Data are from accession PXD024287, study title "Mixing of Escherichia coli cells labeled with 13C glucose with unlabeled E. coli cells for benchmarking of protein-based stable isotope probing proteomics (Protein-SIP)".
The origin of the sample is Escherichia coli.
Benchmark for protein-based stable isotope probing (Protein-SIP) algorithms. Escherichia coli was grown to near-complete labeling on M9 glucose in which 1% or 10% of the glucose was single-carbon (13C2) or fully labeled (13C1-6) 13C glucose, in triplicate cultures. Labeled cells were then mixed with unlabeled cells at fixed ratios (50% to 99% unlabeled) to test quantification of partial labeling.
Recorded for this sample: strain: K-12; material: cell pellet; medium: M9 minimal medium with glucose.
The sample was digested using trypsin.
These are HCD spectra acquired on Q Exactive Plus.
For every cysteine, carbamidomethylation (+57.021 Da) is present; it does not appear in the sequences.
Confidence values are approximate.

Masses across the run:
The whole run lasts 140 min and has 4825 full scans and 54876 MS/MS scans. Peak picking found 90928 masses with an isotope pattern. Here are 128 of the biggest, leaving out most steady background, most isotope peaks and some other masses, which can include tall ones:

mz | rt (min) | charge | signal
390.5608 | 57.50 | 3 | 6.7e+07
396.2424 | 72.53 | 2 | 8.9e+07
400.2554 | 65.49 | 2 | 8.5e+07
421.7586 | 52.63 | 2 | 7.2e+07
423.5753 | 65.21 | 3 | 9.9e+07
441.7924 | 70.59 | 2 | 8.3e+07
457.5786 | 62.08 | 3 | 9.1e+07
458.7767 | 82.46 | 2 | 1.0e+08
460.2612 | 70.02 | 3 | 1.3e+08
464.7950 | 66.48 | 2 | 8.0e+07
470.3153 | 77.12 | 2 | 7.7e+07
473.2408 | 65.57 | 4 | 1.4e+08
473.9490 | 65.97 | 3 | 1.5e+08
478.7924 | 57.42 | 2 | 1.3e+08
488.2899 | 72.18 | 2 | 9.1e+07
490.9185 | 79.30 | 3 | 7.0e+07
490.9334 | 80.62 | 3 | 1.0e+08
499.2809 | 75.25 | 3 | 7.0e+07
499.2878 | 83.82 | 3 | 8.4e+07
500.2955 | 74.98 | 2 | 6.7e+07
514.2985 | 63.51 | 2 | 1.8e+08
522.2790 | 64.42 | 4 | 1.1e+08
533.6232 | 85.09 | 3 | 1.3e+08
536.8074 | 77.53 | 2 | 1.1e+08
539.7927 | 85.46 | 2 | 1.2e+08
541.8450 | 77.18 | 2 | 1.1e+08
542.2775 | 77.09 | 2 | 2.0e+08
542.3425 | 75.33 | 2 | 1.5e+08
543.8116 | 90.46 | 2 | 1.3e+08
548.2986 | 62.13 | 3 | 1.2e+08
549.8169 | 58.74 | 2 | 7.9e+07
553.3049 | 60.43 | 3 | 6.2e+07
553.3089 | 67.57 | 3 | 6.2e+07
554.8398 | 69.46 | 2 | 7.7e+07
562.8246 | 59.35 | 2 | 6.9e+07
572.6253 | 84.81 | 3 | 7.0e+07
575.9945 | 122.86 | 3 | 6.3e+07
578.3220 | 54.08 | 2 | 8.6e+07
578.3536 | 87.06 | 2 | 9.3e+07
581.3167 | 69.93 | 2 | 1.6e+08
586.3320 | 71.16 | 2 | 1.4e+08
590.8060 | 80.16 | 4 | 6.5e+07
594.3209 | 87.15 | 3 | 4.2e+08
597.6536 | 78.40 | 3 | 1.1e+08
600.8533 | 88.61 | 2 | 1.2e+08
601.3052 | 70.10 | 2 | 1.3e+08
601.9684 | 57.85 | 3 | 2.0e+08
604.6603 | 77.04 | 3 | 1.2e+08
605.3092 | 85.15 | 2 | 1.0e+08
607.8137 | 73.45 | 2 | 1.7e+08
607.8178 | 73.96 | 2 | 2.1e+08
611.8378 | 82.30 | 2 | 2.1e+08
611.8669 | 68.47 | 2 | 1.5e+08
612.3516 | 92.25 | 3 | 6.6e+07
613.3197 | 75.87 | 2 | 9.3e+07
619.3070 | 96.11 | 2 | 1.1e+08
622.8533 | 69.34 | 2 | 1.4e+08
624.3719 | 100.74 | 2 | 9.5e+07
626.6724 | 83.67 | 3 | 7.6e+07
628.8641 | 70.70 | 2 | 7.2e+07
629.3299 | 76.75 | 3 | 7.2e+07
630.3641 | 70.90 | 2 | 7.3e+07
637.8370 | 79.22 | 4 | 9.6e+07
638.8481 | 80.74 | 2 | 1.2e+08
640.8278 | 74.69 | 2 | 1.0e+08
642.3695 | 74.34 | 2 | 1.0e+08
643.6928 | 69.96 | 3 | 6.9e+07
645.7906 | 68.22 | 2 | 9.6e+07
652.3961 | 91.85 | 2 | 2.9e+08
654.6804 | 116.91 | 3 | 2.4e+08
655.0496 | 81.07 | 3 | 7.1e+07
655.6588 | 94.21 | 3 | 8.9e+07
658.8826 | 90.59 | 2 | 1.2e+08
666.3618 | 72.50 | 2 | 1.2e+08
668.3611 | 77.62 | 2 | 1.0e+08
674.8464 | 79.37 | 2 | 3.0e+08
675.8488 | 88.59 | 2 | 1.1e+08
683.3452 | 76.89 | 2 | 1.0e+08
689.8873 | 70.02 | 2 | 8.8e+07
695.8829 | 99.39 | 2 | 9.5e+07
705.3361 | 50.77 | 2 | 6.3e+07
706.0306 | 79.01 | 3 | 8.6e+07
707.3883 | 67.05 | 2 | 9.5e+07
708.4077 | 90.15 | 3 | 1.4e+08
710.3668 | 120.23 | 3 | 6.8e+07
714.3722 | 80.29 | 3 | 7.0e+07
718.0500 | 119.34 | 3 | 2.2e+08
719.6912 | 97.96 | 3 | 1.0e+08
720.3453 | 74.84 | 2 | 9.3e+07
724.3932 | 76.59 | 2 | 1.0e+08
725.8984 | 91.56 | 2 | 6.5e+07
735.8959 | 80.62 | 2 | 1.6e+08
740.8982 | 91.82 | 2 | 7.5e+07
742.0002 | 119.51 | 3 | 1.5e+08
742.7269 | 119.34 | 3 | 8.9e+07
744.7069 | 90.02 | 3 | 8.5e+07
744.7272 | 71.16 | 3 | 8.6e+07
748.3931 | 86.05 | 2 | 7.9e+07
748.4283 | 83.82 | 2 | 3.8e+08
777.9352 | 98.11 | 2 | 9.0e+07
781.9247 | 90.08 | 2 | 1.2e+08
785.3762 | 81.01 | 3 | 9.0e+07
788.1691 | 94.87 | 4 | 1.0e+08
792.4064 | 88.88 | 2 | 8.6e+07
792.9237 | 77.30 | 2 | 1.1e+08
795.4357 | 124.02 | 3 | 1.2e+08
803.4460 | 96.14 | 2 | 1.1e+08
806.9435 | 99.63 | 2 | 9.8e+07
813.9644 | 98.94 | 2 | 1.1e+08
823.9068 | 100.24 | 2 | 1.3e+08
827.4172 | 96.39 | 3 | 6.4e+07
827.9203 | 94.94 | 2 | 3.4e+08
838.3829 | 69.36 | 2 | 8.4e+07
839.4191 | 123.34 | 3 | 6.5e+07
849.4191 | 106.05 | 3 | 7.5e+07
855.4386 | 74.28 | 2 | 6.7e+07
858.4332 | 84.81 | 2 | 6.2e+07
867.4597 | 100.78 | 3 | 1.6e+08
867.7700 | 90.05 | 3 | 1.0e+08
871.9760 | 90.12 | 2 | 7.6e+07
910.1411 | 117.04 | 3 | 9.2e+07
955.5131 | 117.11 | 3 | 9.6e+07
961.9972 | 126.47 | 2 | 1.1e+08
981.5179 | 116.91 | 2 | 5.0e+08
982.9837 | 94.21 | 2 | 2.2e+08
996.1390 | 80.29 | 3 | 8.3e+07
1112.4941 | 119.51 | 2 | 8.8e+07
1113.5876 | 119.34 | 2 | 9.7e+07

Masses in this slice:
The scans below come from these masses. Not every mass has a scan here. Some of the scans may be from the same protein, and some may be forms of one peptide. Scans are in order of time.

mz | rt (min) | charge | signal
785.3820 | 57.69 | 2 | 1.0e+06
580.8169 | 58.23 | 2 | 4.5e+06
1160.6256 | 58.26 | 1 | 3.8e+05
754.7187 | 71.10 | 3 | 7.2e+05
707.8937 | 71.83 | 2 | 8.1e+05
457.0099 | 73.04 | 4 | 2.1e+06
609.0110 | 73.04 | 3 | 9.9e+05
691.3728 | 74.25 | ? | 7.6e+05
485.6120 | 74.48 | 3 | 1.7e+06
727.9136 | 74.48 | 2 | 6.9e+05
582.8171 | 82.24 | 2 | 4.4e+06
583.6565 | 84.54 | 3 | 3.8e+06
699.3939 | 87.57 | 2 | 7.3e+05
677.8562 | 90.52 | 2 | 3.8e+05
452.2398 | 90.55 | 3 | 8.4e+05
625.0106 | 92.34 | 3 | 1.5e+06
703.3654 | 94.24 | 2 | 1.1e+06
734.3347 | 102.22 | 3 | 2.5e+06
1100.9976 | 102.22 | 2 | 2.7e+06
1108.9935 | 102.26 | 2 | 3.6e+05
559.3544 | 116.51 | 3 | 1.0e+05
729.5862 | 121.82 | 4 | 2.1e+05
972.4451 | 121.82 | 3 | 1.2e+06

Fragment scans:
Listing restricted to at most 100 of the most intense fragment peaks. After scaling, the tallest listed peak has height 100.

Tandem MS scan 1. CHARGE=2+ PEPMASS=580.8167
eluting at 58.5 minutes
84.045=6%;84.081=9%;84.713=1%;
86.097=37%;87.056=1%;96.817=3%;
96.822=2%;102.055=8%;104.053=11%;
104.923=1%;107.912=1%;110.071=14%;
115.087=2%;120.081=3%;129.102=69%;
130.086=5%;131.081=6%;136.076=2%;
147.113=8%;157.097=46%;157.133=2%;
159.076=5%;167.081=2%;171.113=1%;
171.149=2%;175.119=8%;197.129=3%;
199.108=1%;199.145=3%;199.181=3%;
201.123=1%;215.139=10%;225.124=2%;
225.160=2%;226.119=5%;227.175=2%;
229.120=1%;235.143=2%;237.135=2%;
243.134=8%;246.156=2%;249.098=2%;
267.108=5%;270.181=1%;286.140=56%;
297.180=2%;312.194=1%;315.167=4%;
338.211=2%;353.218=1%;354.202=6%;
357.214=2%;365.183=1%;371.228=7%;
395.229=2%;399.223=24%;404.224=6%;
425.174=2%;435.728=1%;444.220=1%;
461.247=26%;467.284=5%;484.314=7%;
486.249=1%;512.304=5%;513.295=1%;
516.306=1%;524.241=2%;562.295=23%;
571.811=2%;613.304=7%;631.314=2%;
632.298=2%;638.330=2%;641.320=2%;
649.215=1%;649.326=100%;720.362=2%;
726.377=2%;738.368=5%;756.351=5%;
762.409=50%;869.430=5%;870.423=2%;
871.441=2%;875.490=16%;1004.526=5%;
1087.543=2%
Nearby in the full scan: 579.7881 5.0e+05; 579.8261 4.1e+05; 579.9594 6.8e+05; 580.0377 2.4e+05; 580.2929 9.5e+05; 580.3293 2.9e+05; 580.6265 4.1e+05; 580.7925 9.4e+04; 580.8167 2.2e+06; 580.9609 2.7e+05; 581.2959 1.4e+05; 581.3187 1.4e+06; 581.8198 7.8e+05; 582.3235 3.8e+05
Likeliest peptide: GVELLSTGGTAR (0.99)
Marked peaks:
ion	m/z
y1	175.12
y2	246.16
y4	404.22
y5	461.25
y6	562.30
y7	649.33
y8	762.41
y9	875.49
b2	157.10
b3	286.14
b4	399.22
b5	512.30
y5-NH3	444.22
y7-H2O	631.31
y7-NH3	632.30
a2	129.10
a4	371.23
a5	484.31
precursor-H2O++	571.81
internal TG-CO	131.08
internal TG	159.08
internal LL-CO	199.18
internal LS	201.12
internal EL-CO	215.14
internal EL-H2O	225.12
internal LL	227.18
internal VE	229.12
internal EL	243.13
Imm-E-H2O	84.05
Imm-L/I	86.10
Imm-E	102.06

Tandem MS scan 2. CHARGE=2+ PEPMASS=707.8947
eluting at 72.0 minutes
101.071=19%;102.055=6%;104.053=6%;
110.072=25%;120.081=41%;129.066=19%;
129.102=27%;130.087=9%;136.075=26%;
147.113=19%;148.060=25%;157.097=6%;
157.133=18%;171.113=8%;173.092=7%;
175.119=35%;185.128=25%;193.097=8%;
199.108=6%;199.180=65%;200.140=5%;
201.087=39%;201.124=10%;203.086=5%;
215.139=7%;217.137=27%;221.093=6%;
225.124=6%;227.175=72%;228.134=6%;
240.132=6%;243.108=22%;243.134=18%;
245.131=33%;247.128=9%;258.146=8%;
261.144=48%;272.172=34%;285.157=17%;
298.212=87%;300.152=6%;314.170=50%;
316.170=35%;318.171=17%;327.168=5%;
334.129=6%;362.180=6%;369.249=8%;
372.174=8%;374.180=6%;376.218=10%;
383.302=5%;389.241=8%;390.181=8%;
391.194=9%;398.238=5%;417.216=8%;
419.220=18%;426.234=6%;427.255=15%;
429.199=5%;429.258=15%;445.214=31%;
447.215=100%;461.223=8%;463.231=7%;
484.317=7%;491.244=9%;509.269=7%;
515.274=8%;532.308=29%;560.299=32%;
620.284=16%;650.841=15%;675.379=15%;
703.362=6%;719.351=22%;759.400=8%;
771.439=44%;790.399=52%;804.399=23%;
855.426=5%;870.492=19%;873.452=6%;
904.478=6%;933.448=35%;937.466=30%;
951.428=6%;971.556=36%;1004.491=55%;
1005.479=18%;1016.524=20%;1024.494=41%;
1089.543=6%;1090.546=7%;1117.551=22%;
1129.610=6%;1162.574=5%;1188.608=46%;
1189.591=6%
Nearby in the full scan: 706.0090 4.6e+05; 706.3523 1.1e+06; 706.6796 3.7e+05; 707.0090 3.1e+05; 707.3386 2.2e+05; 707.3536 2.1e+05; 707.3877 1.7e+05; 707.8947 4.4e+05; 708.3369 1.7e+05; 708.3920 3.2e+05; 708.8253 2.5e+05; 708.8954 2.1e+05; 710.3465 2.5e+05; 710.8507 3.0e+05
Likeliest peptide: ILALAETNAELEK (0.99)
Marked peaks:
ion	m/z
y1	147.11
y3	389.24
y6	703.36
y8	933.45
y9	1004.49
y11	1188.61
b2	227.18
b3	298.21
y1-H2O	129.10
y1-NH3	130.09
y2-H2O	258.15
a2	199.18
internal LAE	314.17
internal LALA	369.25
internal ELE	372.17
Imm-E	102.06
Probably mixed in: GANFSFAVEDTQK, 2+, precursor 707.34. Ions: b2 129.07, b3 243.11, y3 376.22, y4 491.24, y5 620.28, y6 719.35, y8 937.47, y9 1024.49

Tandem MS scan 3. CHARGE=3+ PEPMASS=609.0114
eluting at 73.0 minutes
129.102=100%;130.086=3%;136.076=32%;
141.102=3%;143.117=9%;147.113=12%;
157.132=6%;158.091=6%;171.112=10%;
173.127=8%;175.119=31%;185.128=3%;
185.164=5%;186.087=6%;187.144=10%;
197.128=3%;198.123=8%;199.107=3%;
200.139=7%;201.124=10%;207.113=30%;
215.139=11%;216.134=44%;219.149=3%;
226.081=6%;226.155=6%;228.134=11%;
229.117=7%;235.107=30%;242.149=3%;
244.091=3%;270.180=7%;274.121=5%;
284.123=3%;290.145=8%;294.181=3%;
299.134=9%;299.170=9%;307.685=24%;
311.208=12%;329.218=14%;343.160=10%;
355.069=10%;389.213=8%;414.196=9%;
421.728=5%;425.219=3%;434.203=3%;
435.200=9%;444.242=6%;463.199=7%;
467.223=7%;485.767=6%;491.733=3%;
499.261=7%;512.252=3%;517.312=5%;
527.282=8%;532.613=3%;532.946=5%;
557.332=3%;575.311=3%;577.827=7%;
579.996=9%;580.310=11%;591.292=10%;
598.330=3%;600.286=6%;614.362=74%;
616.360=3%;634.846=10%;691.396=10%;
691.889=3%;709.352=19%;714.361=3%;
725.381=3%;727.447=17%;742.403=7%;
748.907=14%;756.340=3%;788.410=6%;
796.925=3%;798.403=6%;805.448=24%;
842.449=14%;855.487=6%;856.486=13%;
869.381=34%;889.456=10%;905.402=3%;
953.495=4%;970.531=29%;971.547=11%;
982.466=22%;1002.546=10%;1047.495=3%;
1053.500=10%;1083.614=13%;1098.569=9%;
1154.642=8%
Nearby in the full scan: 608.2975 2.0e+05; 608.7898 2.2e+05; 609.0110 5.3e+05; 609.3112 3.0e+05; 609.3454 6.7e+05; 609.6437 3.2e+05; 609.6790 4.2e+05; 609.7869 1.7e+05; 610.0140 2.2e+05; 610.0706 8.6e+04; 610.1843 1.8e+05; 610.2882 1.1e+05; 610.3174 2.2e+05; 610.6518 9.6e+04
Likeliest peptide: SKLDLNALNELPKVDR (0.99)
Marked peaks:
ion	m/z
y1	175.12
y2	290.15
y3	389.21
y4	517.31
y5	614.36
y5++	307.69
y6	727.45
y7	856.49
y8	970.53
y8++	485.77
y9	1083.61
y10	1154.64
y10++	577.83
y11++	634.85
y12++	691.40
y13++	748.91
y14++	805.45
y15+++	580.00
b2	216.13
b3	329.22
b4	444.24
b5	557.33
b7	742.40
b8	855.49
b10	1098.57
y1-NH3	158.09
y5-NH3++	299.17
y8-NH3	953.50
y14-NH3++	796.93
b2-H2O	198.12
b2-NH3	199.11
b3-H2O	311.21
b7-NH3	725.38
internal DLN	343.16
internal DLNA	414.20

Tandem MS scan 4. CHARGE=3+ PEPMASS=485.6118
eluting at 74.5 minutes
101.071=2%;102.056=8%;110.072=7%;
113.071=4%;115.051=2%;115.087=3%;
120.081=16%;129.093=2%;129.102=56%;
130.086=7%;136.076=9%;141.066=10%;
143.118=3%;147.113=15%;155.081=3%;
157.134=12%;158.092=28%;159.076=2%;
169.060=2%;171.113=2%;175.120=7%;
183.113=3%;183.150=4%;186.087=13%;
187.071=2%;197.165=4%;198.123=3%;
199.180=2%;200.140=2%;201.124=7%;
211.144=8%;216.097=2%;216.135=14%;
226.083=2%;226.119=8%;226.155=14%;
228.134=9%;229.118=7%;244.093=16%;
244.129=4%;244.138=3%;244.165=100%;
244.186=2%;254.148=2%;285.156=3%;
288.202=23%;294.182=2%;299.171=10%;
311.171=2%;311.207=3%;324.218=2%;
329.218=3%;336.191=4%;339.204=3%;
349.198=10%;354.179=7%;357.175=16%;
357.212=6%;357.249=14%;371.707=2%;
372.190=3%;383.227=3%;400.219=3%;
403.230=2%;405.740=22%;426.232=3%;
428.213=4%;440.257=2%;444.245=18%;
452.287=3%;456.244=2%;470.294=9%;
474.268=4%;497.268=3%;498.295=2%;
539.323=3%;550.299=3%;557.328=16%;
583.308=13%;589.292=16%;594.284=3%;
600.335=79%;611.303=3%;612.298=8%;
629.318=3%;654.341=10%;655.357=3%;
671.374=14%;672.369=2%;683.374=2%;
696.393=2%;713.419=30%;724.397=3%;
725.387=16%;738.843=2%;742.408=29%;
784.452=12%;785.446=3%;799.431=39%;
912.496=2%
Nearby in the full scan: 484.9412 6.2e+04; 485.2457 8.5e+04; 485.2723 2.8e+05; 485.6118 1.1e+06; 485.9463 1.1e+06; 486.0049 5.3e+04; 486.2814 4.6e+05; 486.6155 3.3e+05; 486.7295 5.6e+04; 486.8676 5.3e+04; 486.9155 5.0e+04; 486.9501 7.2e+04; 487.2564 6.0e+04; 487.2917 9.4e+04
Compared with scan 3, the neutral mass is about 370.20 Da lighter. Shared peaks include that scan's b2, b3, b4, b5 and b7. Moved by the same mass: scan 3's y4 to 147.11 (y1 here), y5 to 244.17 (y2 here), y6 to 357.25 (y3 here), y8 to 600.34 (y5 here), y9 to 713.42 (y6 here).
Likeliest peptide: SKLDLNALNELPK (0.99)
Marked peaks:
ion	m/z
y1	147.11
y2	244.17
y3	357.25
y5	600.34
y6	713.42
y6++	357.21
y7	784.45
b2	216.14
b3	329.22
b4	444.25
b5	557.33
b6	671.37
b6++	336.19
b7	742.41
b7++	371.71
y1-H2O	129.10
y1-NH3	130.09
y2-H2O	226.16
y5-NH3	583.31
y6-NH3	696.39
b2-H2O	198.12
b3-H2O	311.21
b4-H2O	426.23
b5-H2O	539.32
b6-NH3	654.34
b7-H2O	724.40
b7-NH3	725.39
internal LP-CO	183.15
internal LN-CO	200.14
internal LD-CO	201.12
internal LP	211.14
internal NE-CO	216.10
internal NE-H2O	226.08
internal LN	228.13
internal LD	229.12
internal NE	244.09
internal LNE	357.18
internal ALNE	428.21
internal LDLN	456.24
internal KLDL	470.29
Imm-E	102.06
Probably mixed in: NALDKIPLDADLR, 3+, precursor 485.27. Ions: y1 175.12, b2 186.09, y2 288.20, b3 299.17, y3 403.23, y4 474.27, y5 589.29, y7 799.43

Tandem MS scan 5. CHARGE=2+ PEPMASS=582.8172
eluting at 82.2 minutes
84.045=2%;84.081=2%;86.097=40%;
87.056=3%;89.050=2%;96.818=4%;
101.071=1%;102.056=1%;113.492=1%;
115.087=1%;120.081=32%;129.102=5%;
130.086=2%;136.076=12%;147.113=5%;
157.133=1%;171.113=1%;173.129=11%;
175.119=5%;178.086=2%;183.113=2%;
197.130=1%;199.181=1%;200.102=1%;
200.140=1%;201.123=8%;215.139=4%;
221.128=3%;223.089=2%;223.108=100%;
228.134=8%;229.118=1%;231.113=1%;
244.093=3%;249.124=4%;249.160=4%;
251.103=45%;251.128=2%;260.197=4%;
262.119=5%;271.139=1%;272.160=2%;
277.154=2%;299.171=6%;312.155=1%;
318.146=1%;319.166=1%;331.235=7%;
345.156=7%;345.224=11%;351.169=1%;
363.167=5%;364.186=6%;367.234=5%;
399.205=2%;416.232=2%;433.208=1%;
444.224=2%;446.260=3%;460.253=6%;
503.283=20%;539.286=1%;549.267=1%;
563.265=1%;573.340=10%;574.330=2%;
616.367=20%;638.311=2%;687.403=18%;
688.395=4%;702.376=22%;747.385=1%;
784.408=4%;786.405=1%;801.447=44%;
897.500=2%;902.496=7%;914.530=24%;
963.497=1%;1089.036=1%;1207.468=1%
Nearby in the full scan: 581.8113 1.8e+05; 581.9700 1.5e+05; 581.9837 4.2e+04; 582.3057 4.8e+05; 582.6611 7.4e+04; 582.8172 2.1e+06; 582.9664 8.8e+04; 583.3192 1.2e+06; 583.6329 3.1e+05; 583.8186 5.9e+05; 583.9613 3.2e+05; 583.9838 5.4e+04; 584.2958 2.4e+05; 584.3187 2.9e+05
Likeliest peptide: SYLNALGDALK (0.99)
Marked peaks:
ion	m/z
y1	147.11
y2	260.20
y3	331.24
y4	446.26
y5	503.28
y6	616.37
y7	687.40
y8	801.45
y9	914.53
b2	251.10
b3	364.19
b5	549.27
y1-H2O	129.10
y1-NH3	130.09
y9-NH3	897.50
a2	223.11
internal LG	171.11
internal LN-CO	200.14
internal LN	228.13
internal GDA	244.09
internal YL-CO	249.16
internal YL	277.15
internal LNA	299.17
Imm-K-NH3	84.08
Imm-L/I	86.10
Imm-N	87.06
Imm-Y	136.08
Probably mixed in: AAGATTANITQAIEQMR, 3+, precursor 582.97. Ions: y1 175.12, b3 200.10, b4 271.14, y4 563.27, y6 747.39

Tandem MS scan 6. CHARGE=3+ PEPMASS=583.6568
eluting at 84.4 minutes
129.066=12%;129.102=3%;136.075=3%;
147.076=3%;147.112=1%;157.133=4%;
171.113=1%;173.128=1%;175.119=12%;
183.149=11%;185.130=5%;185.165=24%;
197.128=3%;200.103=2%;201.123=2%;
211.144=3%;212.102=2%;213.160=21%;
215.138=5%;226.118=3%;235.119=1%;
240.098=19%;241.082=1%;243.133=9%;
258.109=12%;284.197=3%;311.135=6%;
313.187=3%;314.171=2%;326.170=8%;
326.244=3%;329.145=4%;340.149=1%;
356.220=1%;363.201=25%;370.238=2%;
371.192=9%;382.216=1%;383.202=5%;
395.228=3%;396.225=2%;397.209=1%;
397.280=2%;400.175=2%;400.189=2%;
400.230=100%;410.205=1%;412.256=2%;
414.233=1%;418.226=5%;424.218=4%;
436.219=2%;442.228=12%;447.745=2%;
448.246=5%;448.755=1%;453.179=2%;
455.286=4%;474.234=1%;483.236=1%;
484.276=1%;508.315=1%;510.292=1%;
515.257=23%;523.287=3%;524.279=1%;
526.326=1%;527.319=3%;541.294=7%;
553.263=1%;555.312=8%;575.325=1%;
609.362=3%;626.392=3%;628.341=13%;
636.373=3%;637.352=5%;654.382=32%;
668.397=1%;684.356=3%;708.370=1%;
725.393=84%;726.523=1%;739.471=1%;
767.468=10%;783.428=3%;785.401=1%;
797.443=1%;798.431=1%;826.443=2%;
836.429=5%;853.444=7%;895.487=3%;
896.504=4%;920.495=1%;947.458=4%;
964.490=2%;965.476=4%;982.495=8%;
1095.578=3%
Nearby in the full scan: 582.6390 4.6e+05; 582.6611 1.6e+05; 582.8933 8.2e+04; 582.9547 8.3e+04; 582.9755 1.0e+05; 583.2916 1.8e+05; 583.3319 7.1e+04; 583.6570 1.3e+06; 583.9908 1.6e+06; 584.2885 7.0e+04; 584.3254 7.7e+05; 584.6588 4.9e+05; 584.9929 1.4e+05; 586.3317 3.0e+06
Likeliest peptide: VLIEQAIEQPLDPQR (0.99)
Marked peaks:
ion	m/z
y1	175.12
y3	400.23
y4	515.26
y5	628.34
y6	725.39
y6++	363.20
y8	982.50
y9	1095.58
b2	213.16
b3	326.24
b4	455.29
b6	654.38
b7	767.47
b8	896.50
y3-H2O	382.22
y3-NH3	383.20
y6-NH3	708.37
y7-NH3	836.43
y7-H2O++	418.23
y8-H2O	964.49
y8-NH3	965.48
y8-NH3++	483.24
b6-H2O	636.37
b6-NH3	637.35
a2	185.17
a7	739.47
internal AI-CO	157.13
internal PL-CO	183.15
internal AI	185.13
internal QA	200.10
internal PL	211.14
internal IE-CO	215.14
internal QP	226.12
internal EQ-H2O	240.10
internal IE	243.13
internal EQ	258.11
internal EQA-H2O	311.14
internal QAI	313.19
internal AIE	314.17
internal PLD	326.17
internal EQA	329.15
internal LIE	356.22
internal IEQ	371.19
internal IEQA	442.23
internal LIEQ	484.28

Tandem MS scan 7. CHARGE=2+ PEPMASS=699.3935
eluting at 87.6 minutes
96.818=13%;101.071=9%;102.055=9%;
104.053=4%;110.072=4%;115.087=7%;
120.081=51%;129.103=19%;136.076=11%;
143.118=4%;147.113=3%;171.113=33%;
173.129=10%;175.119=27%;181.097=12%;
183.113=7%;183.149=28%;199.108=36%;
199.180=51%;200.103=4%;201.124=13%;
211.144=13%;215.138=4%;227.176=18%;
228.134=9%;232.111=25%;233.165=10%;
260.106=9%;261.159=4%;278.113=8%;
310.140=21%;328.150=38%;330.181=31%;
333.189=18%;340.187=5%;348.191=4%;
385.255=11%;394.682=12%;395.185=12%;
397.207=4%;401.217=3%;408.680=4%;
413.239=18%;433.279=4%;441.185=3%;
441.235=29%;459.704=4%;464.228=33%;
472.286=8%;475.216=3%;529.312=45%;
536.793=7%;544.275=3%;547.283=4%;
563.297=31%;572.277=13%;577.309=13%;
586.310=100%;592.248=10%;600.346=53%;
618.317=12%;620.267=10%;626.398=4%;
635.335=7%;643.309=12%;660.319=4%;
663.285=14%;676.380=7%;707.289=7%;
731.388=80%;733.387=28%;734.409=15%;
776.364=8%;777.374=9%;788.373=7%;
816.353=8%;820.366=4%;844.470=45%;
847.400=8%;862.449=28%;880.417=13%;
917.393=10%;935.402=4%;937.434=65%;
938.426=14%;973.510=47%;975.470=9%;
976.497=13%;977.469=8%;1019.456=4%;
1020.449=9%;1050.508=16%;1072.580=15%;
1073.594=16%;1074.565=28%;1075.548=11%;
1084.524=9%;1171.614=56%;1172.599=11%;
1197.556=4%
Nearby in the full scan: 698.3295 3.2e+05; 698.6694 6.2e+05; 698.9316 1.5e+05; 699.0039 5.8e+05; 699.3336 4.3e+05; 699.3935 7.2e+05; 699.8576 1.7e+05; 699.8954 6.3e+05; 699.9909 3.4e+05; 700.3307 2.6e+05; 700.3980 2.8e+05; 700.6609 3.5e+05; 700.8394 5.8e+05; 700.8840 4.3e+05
Likeliest peptide: LLPTEIMAGSPIR (0.99)
Marked peaks:
ion	m/z
y1	175.12
y3	385.26
y4	472.29
y5	529.31
y6	600.35
y7	731.39
y8	844.47
y9	973.51
y10	1074.57
y11	1171.61
y11++	586.31
b2	227.18
y11-H2O++	577.31
a2	199.18
internal MAG	260.11
internal PTE-H2O	310.14
internal PTE	328.15
internal LPTE	441.24
internal PTEIM	572.28
internal PTEIMA	643.31
Imm-E	102.06
Imm-M	104.05
Probably mixed in: LPSCGFSAQAVQALAACGER, 3+, precursor 698.34. Ions: b2 211.14, y5 592.25, y6 663.29, b8 820.37, y9 975.47, b10 1019.46

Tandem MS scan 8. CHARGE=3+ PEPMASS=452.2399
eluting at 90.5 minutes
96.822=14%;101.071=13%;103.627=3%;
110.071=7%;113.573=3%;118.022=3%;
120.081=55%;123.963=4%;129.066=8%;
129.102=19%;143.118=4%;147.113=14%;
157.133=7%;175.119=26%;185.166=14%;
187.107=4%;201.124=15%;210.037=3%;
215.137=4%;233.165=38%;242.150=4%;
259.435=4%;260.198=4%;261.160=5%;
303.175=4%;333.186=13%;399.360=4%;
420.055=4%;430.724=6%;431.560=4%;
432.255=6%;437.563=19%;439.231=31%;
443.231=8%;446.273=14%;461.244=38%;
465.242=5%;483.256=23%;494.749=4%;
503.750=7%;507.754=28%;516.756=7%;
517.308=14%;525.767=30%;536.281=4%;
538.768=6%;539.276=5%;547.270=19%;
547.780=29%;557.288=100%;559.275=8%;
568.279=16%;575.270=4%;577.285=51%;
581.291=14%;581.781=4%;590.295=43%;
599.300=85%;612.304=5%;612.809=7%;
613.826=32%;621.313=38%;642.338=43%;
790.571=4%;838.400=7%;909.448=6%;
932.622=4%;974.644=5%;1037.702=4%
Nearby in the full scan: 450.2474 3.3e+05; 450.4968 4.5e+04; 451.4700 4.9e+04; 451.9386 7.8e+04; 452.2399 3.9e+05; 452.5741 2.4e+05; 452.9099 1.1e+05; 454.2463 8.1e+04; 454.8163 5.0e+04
Likeliest peptide: AGIVEFAQALSAR and a sodium ion in place of a proton (+21.982 Da), position not fixed by the fragments (0.90)
Marked peaks:
ion	m/z
y1	175.12
y3	333.19
y4	446.27
y5	517.31
y9++	507.75
y10++	557.29
y11++	613.83
y12++	642.34
b2	129.07
b3	242.15
b8	838.40
b9	909.45
a2	101.07
Imm-F	120.08

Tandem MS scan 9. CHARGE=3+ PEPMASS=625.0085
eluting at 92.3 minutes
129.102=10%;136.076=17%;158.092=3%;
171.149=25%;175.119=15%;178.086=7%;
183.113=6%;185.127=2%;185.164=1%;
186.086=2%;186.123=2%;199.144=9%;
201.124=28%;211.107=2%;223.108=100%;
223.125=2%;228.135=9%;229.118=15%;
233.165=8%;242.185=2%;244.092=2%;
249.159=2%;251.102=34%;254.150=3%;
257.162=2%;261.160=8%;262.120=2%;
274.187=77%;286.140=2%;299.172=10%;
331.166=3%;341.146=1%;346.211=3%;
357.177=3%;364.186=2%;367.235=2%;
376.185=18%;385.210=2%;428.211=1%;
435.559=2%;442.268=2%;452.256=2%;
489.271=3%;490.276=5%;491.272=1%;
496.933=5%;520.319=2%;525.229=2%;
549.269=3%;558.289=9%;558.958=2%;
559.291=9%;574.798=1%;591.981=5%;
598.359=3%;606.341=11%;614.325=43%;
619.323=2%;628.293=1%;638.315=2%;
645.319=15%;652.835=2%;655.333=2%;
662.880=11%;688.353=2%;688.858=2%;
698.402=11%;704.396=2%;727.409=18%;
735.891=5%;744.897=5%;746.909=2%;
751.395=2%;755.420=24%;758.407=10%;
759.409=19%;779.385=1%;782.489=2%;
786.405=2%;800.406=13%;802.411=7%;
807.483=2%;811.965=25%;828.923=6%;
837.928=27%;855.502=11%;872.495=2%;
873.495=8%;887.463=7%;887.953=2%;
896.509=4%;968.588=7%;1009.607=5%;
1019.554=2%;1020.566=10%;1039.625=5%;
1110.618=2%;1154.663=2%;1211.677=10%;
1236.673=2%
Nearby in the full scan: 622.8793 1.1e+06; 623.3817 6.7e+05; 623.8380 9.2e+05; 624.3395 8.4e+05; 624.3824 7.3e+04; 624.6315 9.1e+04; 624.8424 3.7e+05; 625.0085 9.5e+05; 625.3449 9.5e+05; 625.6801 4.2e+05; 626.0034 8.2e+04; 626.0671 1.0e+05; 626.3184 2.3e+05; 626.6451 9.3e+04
Relative to scan 5, the neutral mass is about 708.38 Da heavier. Recurring here: scan 5's b2, b3 and b5. Shifted by that mass: that scan's y1 to 855.50 (y7 here), y2 to 968.59 (y8 here), y3 to 1039.63 (y9 here), y5 to 1211.68 (y11 here).
Likeliest peptide: SYLNALGDALKIPQDVR (0.99)
Marked peaks:
ion	m/z
y1	175.12
y2	274.19
y5	614.33
y6	727.41
y7	855.50
y8	968.59
y9	1039.63
y9++	520.32
y11	1211.68
y11++	606.34
y12++	662.88
y13++	698.40
y14++	755.42
y15++	811.97
b2	251.10
b3	364.19
b5	549.27
y1-NH3	158.09
y2-NH3	257.16
y14-NH3++	746.91
b6-NH3	645.32
a2	223.11
internal AL	185.13
internal NA	186.09
internal LN	228.14
internal LK	242.19
internal QD	244.09
internal LGD	286.14
internal LNA	299.17
internal PQD	341.15
internal ALGD	357.18
Imm-Y	136.08

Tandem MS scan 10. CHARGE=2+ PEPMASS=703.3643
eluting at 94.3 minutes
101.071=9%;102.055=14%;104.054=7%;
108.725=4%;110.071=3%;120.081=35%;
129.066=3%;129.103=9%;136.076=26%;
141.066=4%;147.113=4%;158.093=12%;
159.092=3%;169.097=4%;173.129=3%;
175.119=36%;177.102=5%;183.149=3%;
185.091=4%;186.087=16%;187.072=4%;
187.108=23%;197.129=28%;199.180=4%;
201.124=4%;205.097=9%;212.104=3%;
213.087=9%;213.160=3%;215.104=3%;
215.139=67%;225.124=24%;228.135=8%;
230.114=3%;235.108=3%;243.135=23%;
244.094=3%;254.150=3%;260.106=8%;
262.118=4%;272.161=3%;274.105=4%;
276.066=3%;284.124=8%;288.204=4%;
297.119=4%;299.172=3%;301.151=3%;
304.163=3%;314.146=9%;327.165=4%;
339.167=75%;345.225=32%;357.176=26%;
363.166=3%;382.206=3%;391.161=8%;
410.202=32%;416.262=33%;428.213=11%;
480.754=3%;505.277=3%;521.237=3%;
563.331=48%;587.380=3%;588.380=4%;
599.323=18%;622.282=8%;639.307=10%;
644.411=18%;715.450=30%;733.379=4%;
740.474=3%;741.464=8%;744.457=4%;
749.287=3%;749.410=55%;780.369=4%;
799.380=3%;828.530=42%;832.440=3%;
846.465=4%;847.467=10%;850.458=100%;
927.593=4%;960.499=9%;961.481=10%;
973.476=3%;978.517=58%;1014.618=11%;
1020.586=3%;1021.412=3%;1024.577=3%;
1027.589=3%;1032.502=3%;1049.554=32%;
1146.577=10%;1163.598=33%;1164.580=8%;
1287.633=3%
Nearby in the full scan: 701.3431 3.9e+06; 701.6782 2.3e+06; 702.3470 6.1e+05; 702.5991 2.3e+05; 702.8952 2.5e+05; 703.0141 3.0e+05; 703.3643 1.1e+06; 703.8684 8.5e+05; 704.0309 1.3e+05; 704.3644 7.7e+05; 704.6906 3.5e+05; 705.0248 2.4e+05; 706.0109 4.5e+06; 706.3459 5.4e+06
Likeliest peptide: ELNAQTWFAGLR (0.99)
Marked peaks:
ion	m/z
y1	175.12
y2	288.20
y3	345.23
y4	416.26
y5	563.33
y6	749.41
y7	850.46
y8	978.52
y9	1049.55
y10	1163.60
b2	243.14
b3	357.18
b4	428.21
y1-NH3	158.09
y7-H2O	832.44
y8-H2O	960.50
y8-H2O++	480.75
y10-NH3	1146.58
b2-H2O	225.12
b3-H2O	339.17
b4-H2O	410.20
b6-H2O	639.31
a1	102.06
a2	215.14
internal AG	129.07
internal NA	186.09
internal QT-H2O	212.10
internal LN	228.14
internal QT	230.11
internal LNA	299.17
internal AQT	301.15
internal NAQ	314.15
Imm-Q	101.07
Imm-F	120.08
Imm-W	159.09

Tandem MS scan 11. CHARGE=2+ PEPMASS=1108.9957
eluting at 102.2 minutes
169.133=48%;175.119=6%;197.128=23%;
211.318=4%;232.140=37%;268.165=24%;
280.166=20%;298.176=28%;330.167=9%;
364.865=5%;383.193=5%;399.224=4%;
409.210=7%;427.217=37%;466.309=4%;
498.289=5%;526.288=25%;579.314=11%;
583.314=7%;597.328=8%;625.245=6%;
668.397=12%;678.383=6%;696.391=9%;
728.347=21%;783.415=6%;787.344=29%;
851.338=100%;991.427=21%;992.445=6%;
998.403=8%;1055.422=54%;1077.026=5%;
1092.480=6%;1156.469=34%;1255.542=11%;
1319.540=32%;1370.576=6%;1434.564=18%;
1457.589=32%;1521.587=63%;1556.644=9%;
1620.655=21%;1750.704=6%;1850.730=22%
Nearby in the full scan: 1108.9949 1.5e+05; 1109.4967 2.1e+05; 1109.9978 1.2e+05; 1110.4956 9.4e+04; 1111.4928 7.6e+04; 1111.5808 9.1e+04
Likeliest peptide: GLPVTEVSDYTGFPEM(ox)MDGR (0.50); or GLPVTEVSDYTGFPEMM(ox)DGR (0.50)
These differ only in where the modification sits.
Marked peaks for the leading candidate:
ion	m/z
y1	175.12
y2	232.14
y5	625.25
y7	851.34
y8	998.40
y9	1055.42
y10	1156.47
y11	1319.54
y12	1434.56
y13	1521.59
y14	1620.66
y16	1850.73
b3	268.17
b6	597.33
b7	696.39
b8	783.42
y9-CH4SO	991.43
y10-CH4SO	1092.48
y11-CH4SO	1255.54
y13-CH4SO	1457.59
b6-H2O	579.31
b7-H2O	678.38
a7	668.40
internal PV-CO	169.13
internal PV	197.13
internal PVT-H2O	280.17
internal PVT	298.18
internal VTE	330.17
internal PVTE	427.22
internal PVTEV	526.29

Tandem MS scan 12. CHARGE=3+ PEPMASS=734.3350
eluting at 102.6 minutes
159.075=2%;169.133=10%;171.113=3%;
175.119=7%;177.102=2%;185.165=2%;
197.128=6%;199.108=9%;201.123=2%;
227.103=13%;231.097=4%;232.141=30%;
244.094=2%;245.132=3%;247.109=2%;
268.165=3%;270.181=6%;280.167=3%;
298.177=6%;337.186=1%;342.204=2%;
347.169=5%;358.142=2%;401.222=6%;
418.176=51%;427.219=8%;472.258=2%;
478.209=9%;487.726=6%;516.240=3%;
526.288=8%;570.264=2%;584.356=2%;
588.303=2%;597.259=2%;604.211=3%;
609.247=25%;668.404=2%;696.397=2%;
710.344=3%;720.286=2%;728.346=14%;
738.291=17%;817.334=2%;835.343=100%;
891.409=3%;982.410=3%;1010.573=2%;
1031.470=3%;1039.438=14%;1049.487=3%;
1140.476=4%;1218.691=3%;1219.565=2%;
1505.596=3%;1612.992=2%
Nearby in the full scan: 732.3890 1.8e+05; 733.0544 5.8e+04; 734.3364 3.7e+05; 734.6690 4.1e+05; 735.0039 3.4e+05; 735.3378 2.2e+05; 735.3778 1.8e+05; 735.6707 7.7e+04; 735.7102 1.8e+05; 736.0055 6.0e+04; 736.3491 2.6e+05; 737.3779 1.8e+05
Likeliest peptide: GLPVTEVSDYTGFPEMMDGR (0.99)
Marked peaks:
ion	m/z
y1	175.12
y2	232.14
y3	347.17
y4	478.21
y5	609.25
y6	738.29
y7	835.34
y7++	418.18
y8	982.41
y9	1039.44
y10	1140.48
y13	1505.60
b2	171.11
b3	268.17
b7	696.40
y4-NH3++	231.10
y6-H2O	720.29
y7-H2O	817.33
internal TG	159.08
internal PV-CO	169.13
internal PV	197.13
internal PE-CO	199.11
internal VT	201.12
internal PE	227.10
internal PVT-H2O	280.17
internal PVT	298.18
internal PEM	358.14
internal PVTE	427.22
internal PVTEV	526.29
internal PEMMD	604.21

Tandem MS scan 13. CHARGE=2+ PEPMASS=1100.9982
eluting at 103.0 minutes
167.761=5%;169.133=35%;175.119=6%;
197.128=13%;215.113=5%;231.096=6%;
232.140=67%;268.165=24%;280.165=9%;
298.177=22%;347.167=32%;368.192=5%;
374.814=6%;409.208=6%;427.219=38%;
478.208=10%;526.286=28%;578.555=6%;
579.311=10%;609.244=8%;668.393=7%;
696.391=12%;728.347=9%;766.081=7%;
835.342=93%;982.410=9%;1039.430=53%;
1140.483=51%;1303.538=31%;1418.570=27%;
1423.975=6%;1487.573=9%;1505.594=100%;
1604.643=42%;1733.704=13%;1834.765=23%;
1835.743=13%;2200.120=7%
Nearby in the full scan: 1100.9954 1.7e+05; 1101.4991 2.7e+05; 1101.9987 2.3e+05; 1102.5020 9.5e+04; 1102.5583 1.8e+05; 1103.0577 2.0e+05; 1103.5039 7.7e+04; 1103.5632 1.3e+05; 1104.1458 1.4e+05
The same neutral mass as scan 12, in a different charge state and at about the same time. The peaks in common include scan 12's y3, y4, y5, y7, y8, y9, y10 and y13.
Likeliest peptide: GLPVTEVSDYTGFPEMMDGR (0.99)
Marked peaks:
ion	m/z
y1	175.12
y2	232.14
y3	347.17
y4	478.21
y5	609.24
y7	835.34
y8	982.41
y9	1039.43
y10	1140.48
y11	1303.54
y12	1418.57
y13	1505.59
y15	1733.70
y16	1834.77
b3	268.17
b7	696.39
y2-NH3	215.11
y13-H2O	1487.57
b6-H2O	579.31
a7	668.39
internal PV-CO	169.13
internal PV	197.13
internal TE	231.10
internal PVT-H2O	280.17
internal PVT	298.18
internal PVTE	427.22
internal PVTEV	526.29

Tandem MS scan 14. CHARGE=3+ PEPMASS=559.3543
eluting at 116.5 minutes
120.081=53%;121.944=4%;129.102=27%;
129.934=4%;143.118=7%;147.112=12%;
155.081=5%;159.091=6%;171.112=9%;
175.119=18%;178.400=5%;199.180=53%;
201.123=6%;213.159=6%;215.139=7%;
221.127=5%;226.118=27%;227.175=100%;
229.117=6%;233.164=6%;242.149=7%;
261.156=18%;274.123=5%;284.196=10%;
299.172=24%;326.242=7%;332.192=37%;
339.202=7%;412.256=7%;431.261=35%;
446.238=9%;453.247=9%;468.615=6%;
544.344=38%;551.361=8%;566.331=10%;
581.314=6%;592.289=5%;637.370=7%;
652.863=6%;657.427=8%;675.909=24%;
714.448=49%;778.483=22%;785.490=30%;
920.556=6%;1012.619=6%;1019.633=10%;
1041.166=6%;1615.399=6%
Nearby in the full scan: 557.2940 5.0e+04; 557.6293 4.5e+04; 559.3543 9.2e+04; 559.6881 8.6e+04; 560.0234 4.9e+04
Likeliest peptide: LLVPGALGGLAGLLVANK (0.99)
Marked peaks:
ion	m/z
y1	147.11
y2	261.16
y3	332.19
y4	431.26
y5	544.34
y6	657.43
y7	714.45
y8	785.49
y11	1012.62
y15++	675.91
b2	227.18
b3	326.24
b6	551.36
b9	778.48
b12	1019.63
y1-H2O	129.10
a2	199.18
internal LG-CO	143.12
internal PG	155.08
internal LG	171.11
internal LV	213.16
internal PGA	226.12
internal GAL	242.15
internal GLL	284.20
internal GALG	299.17
internal PGAL	339.20
internal PGALGG	453.25

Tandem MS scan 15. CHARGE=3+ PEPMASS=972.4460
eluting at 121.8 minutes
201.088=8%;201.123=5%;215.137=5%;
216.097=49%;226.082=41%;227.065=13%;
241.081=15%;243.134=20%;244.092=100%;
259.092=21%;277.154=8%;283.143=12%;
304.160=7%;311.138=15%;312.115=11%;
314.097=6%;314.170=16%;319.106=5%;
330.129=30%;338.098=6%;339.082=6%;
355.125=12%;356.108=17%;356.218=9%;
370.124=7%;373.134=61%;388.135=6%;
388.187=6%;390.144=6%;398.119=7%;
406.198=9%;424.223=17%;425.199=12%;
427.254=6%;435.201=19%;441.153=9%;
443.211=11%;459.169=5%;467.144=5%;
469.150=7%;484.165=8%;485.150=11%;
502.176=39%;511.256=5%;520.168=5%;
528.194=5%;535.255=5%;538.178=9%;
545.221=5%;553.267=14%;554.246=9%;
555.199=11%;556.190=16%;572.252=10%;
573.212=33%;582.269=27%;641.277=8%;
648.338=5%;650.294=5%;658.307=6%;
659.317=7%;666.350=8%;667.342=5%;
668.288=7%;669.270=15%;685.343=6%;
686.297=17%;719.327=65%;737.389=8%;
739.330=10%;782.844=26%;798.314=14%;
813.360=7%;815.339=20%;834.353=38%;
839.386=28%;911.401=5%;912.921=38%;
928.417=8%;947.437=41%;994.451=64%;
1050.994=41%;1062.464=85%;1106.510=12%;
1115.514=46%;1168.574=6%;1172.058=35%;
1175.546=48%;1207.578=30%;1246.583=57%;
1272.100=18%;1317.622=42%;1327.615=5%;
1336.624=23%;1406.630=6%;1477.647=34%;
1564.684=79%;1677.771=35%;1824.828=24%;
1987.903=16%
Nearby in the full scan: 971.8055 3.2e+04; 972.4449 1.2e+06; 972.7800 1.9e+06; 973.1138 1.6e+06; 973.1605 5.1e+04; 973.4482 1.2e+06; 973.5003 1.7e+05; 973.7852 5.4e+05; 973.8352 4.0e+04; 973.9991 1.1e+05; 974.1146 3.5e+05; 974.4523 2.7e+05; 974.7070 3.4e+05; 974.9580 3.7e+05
Likeliest peptide: NEEEALEIYFLSCAAIDIDHFMER (0.99)
Marked peaks:
ion	m/z
y2	304.16
y3	435.20
y4	582.27
y5	719.33
y6	834.35
y7	947.44
y8	1062.46
y9	1175.55
y10	1246.58
y11	1317.62
y11++	659.32
y12	1477.65
y12++	739.33
y13	1564.68
y13++	782.84
y14	1677.77
y14++	839.39
y15	1824.83
y15++	912.92
y16	1987.90
y16++	994.45
y17++	1050.99
y18++	1115.51
y19++	1172.06
y20++	1207.58
y21++	1272.10
y22++	1336.62
b2	244.09
b3	373.13
b4	502.18
b5	573.21
b6	686.30
b7	815.34
b8	928.42
y18-H2O++	1106.51
y22-H2O++	1327.62
b2-H2O	226.08
b2-NH3	227.07
b3-H2O	355.13
b3-NH3	356.11
b4-H2O	484.17
b4-NH3	485.15
b5-H2O	555.20
b5-NH3	556.19
b6-H2O	668.29
b6-NH3	669.27
b7-NH3	798.31
b8-NH3	911.40
a2	216.10
a5	545.22
a6	658.31
internal EA	201.09
internal LS	201.12
internal LE-CO	215.14
internal EE-H2O	241.08
internal LE	243.13
internal EE	259.09
internal IY	277.15
internal YF-CO	283.14
internal YF	311.14
internal EEA-H2O	312.12
internal EAL	314.17
internal SCA	319.11
internal EEA	330.13
internal LEI	356.22
internal EEE-H2O	370.12
internal EEE	388.14
internal EIY-H2O	388.19
internal SCAA	390.14
internal EIY	406.20
internal IYF	424.22
internal ALEI	427.25
internal EEAL	443.21
internal EEEA	459.17
internal YFLS	511.26
internal EIYF	553.27

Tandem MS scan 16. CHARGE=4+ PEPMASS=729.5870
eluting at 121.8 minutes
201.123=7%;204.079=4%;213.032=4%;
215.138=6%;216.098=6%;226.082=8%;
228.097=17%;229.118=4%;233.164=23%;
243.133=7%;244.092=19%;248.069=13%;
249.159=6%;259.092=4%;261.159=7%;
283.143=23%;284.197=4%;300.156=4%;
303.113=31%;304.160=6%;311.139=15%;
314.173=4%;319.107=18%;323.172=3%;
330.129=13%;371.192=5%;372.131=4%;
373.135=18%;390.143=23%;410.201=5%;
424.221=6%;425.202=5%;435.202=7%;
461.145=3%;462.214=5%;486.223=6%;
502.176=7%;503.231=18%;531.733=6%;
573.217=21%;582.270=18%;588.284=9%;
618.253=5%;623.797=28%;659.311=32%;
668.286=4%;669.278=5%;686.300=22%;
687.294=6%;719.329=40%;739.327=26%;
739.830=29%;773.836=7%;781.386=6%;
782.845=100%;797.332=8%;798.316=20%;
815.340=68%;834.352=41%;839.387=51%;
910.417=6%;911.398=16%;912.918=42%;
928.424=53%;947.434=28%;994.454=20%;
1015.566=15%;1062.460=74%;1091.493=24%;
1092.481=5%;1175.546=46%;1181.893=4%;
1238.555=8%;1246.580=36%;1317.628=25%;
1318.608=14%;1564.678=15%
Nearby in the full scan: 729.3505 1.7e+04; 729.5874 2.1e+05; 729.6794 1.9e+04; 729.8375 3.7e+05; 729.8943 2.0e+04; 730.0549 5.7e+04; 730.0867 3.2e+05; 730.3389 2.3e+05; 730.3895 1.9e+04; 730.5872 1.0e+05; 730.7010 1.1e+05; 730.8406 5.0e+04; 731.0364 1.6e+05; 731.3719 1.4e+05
Same neutral mass as scan 15, in a different charge state and at about the same time. Shared peaks include that scan's y11, y11++, y12++, y13, y13++, y14++, y15++ and y16++.
Likeliest peptide: NEEEALEIYFLSCAAIDIDHFMER (0.99)
Marked peaks:
ion	m/z
y2	304.16
y3	435.20
y4	582.27
y5	719.33
y6	834.35
y7	947.43
y8	1062.46
y8++	531.73
y9	1175.55
y9++	588.28
y10	1246.58
y10++	623.80
y11	1317.63
y11++	659.31
y12++	739.33
y13	1564.68
y13++	782.85
y14++	839.39
y15++	912.92
y16++	994.45
b2	244.09
b3	373.14
b4	502.18
b5	573.22
b6	686.30
b7	815.34
b8	928.42
b9	1091.49
b10	1238.56
y13-H2O++	773.84
b2-H2O	226.08
b6-H2O	668.29
b6-NH3	669.28
b7-H2O	797.33
b7-NH3	798.32
b8-H2O	910.42
b8-NH3	911.40
a2	216.10
internal LS	201.12
internal LE-CO	215.14
internal ID	229.12
internal FL-CO	233.16
internal LE	243.13
internal SC	248.07
internal EE	259.09
internal FL	261.16
internal YF-CO	283.14
internal AID	300.16
internal CAA	303.11
internal YF	311.14
internal EAL	314.17
internal SCA	319.11
internal EEA	330.13
internal AAID	371.19
internal SCAA	390.14
internal IYF	424.22
y12++ iso1	739.83

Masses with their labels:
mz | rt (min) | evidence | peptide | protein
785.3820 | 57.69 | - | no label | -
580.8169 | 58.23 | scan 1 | GVELLSTGGTAR | purH
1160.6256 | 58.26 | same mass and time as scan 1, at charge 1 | GVELLSTGGTAR | purH
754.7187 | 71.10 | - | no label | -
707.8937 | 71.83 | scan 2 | ILALAETNAELEK | cysH
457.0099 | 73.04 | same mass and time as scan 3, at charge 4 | SKLDLNALNELPKVDR | cysH
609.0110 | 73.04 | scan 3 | SKLDLNALNELPKVDR | cysH
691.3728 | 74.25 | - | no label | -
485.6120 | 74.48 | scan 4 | SKLDLNALNELPK | cysH
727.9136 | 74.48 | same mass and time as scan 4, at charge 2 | SKLDLNALNELPK | cysH
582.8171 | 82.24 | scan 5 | SYLNALGDALK | yebE
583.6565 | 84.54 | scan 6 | VLIEQAIEQPLDPQR | yebE
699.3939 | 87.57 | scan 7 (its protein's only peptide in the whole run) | LLPTEIMAGSPIR | ftsP (rests on one peptide)
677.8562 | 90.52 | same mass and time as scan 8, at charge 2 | AGIVEFAQALSAR + a sodium ion in place of a proton (+21.982 Da) (site open) | purH
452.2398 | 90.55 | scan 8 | AGIVEFAQALSAR, carrying a sodium ion in place of a proton (+21.982 Da) at an undetermined site | purH
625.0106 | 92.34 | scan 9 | SYLNALGDALKIPQDVR | yebE
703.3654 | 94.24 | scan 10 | ELNAQTWFAGLR | cysH
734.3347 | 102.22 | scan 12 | GLPVTEVSDYTGFPEMMDGR | purH
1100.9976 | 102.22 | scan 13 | GLPVTEVSDYTGFPEMMDGR | purH
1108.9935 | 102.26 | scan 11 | GLPVTEVSDYTGFPEM(ox)MDGR (site uncertain) | purH
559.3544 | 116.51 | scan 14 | LLVPGALGGLAGLLVANK | yebE
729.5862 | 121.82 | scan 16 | NEEEALEIYFLSCAAIDIDHFMER | yebE
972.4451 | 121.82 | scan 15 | NEEEALEIYFLSCAAIDIDHFMER | yebE

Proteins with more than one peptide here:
- Scans 1, 8, 11, 12 and 13: 3 peptides of Bifunctional purine biosynthesis protein PurH (purH, Q8X611). These scans cover residues 18-42 and 48-67 of its 529 residues.
- Scans 2, 3, 4 and 10: 4 peptides of Phosphoadenosine 5'-phosphosulfate reductase (cysH, P17854). These scans cover residues 2-30 and 146-157 of its 244 residues.
- Scans 5, 6, 9, 14, 15 and 16: 5 peptides of Inner membrane protein YebE (yebE, P33218). These scans cover residues 30-47, 142-156 and 163-203 of its 219 residues.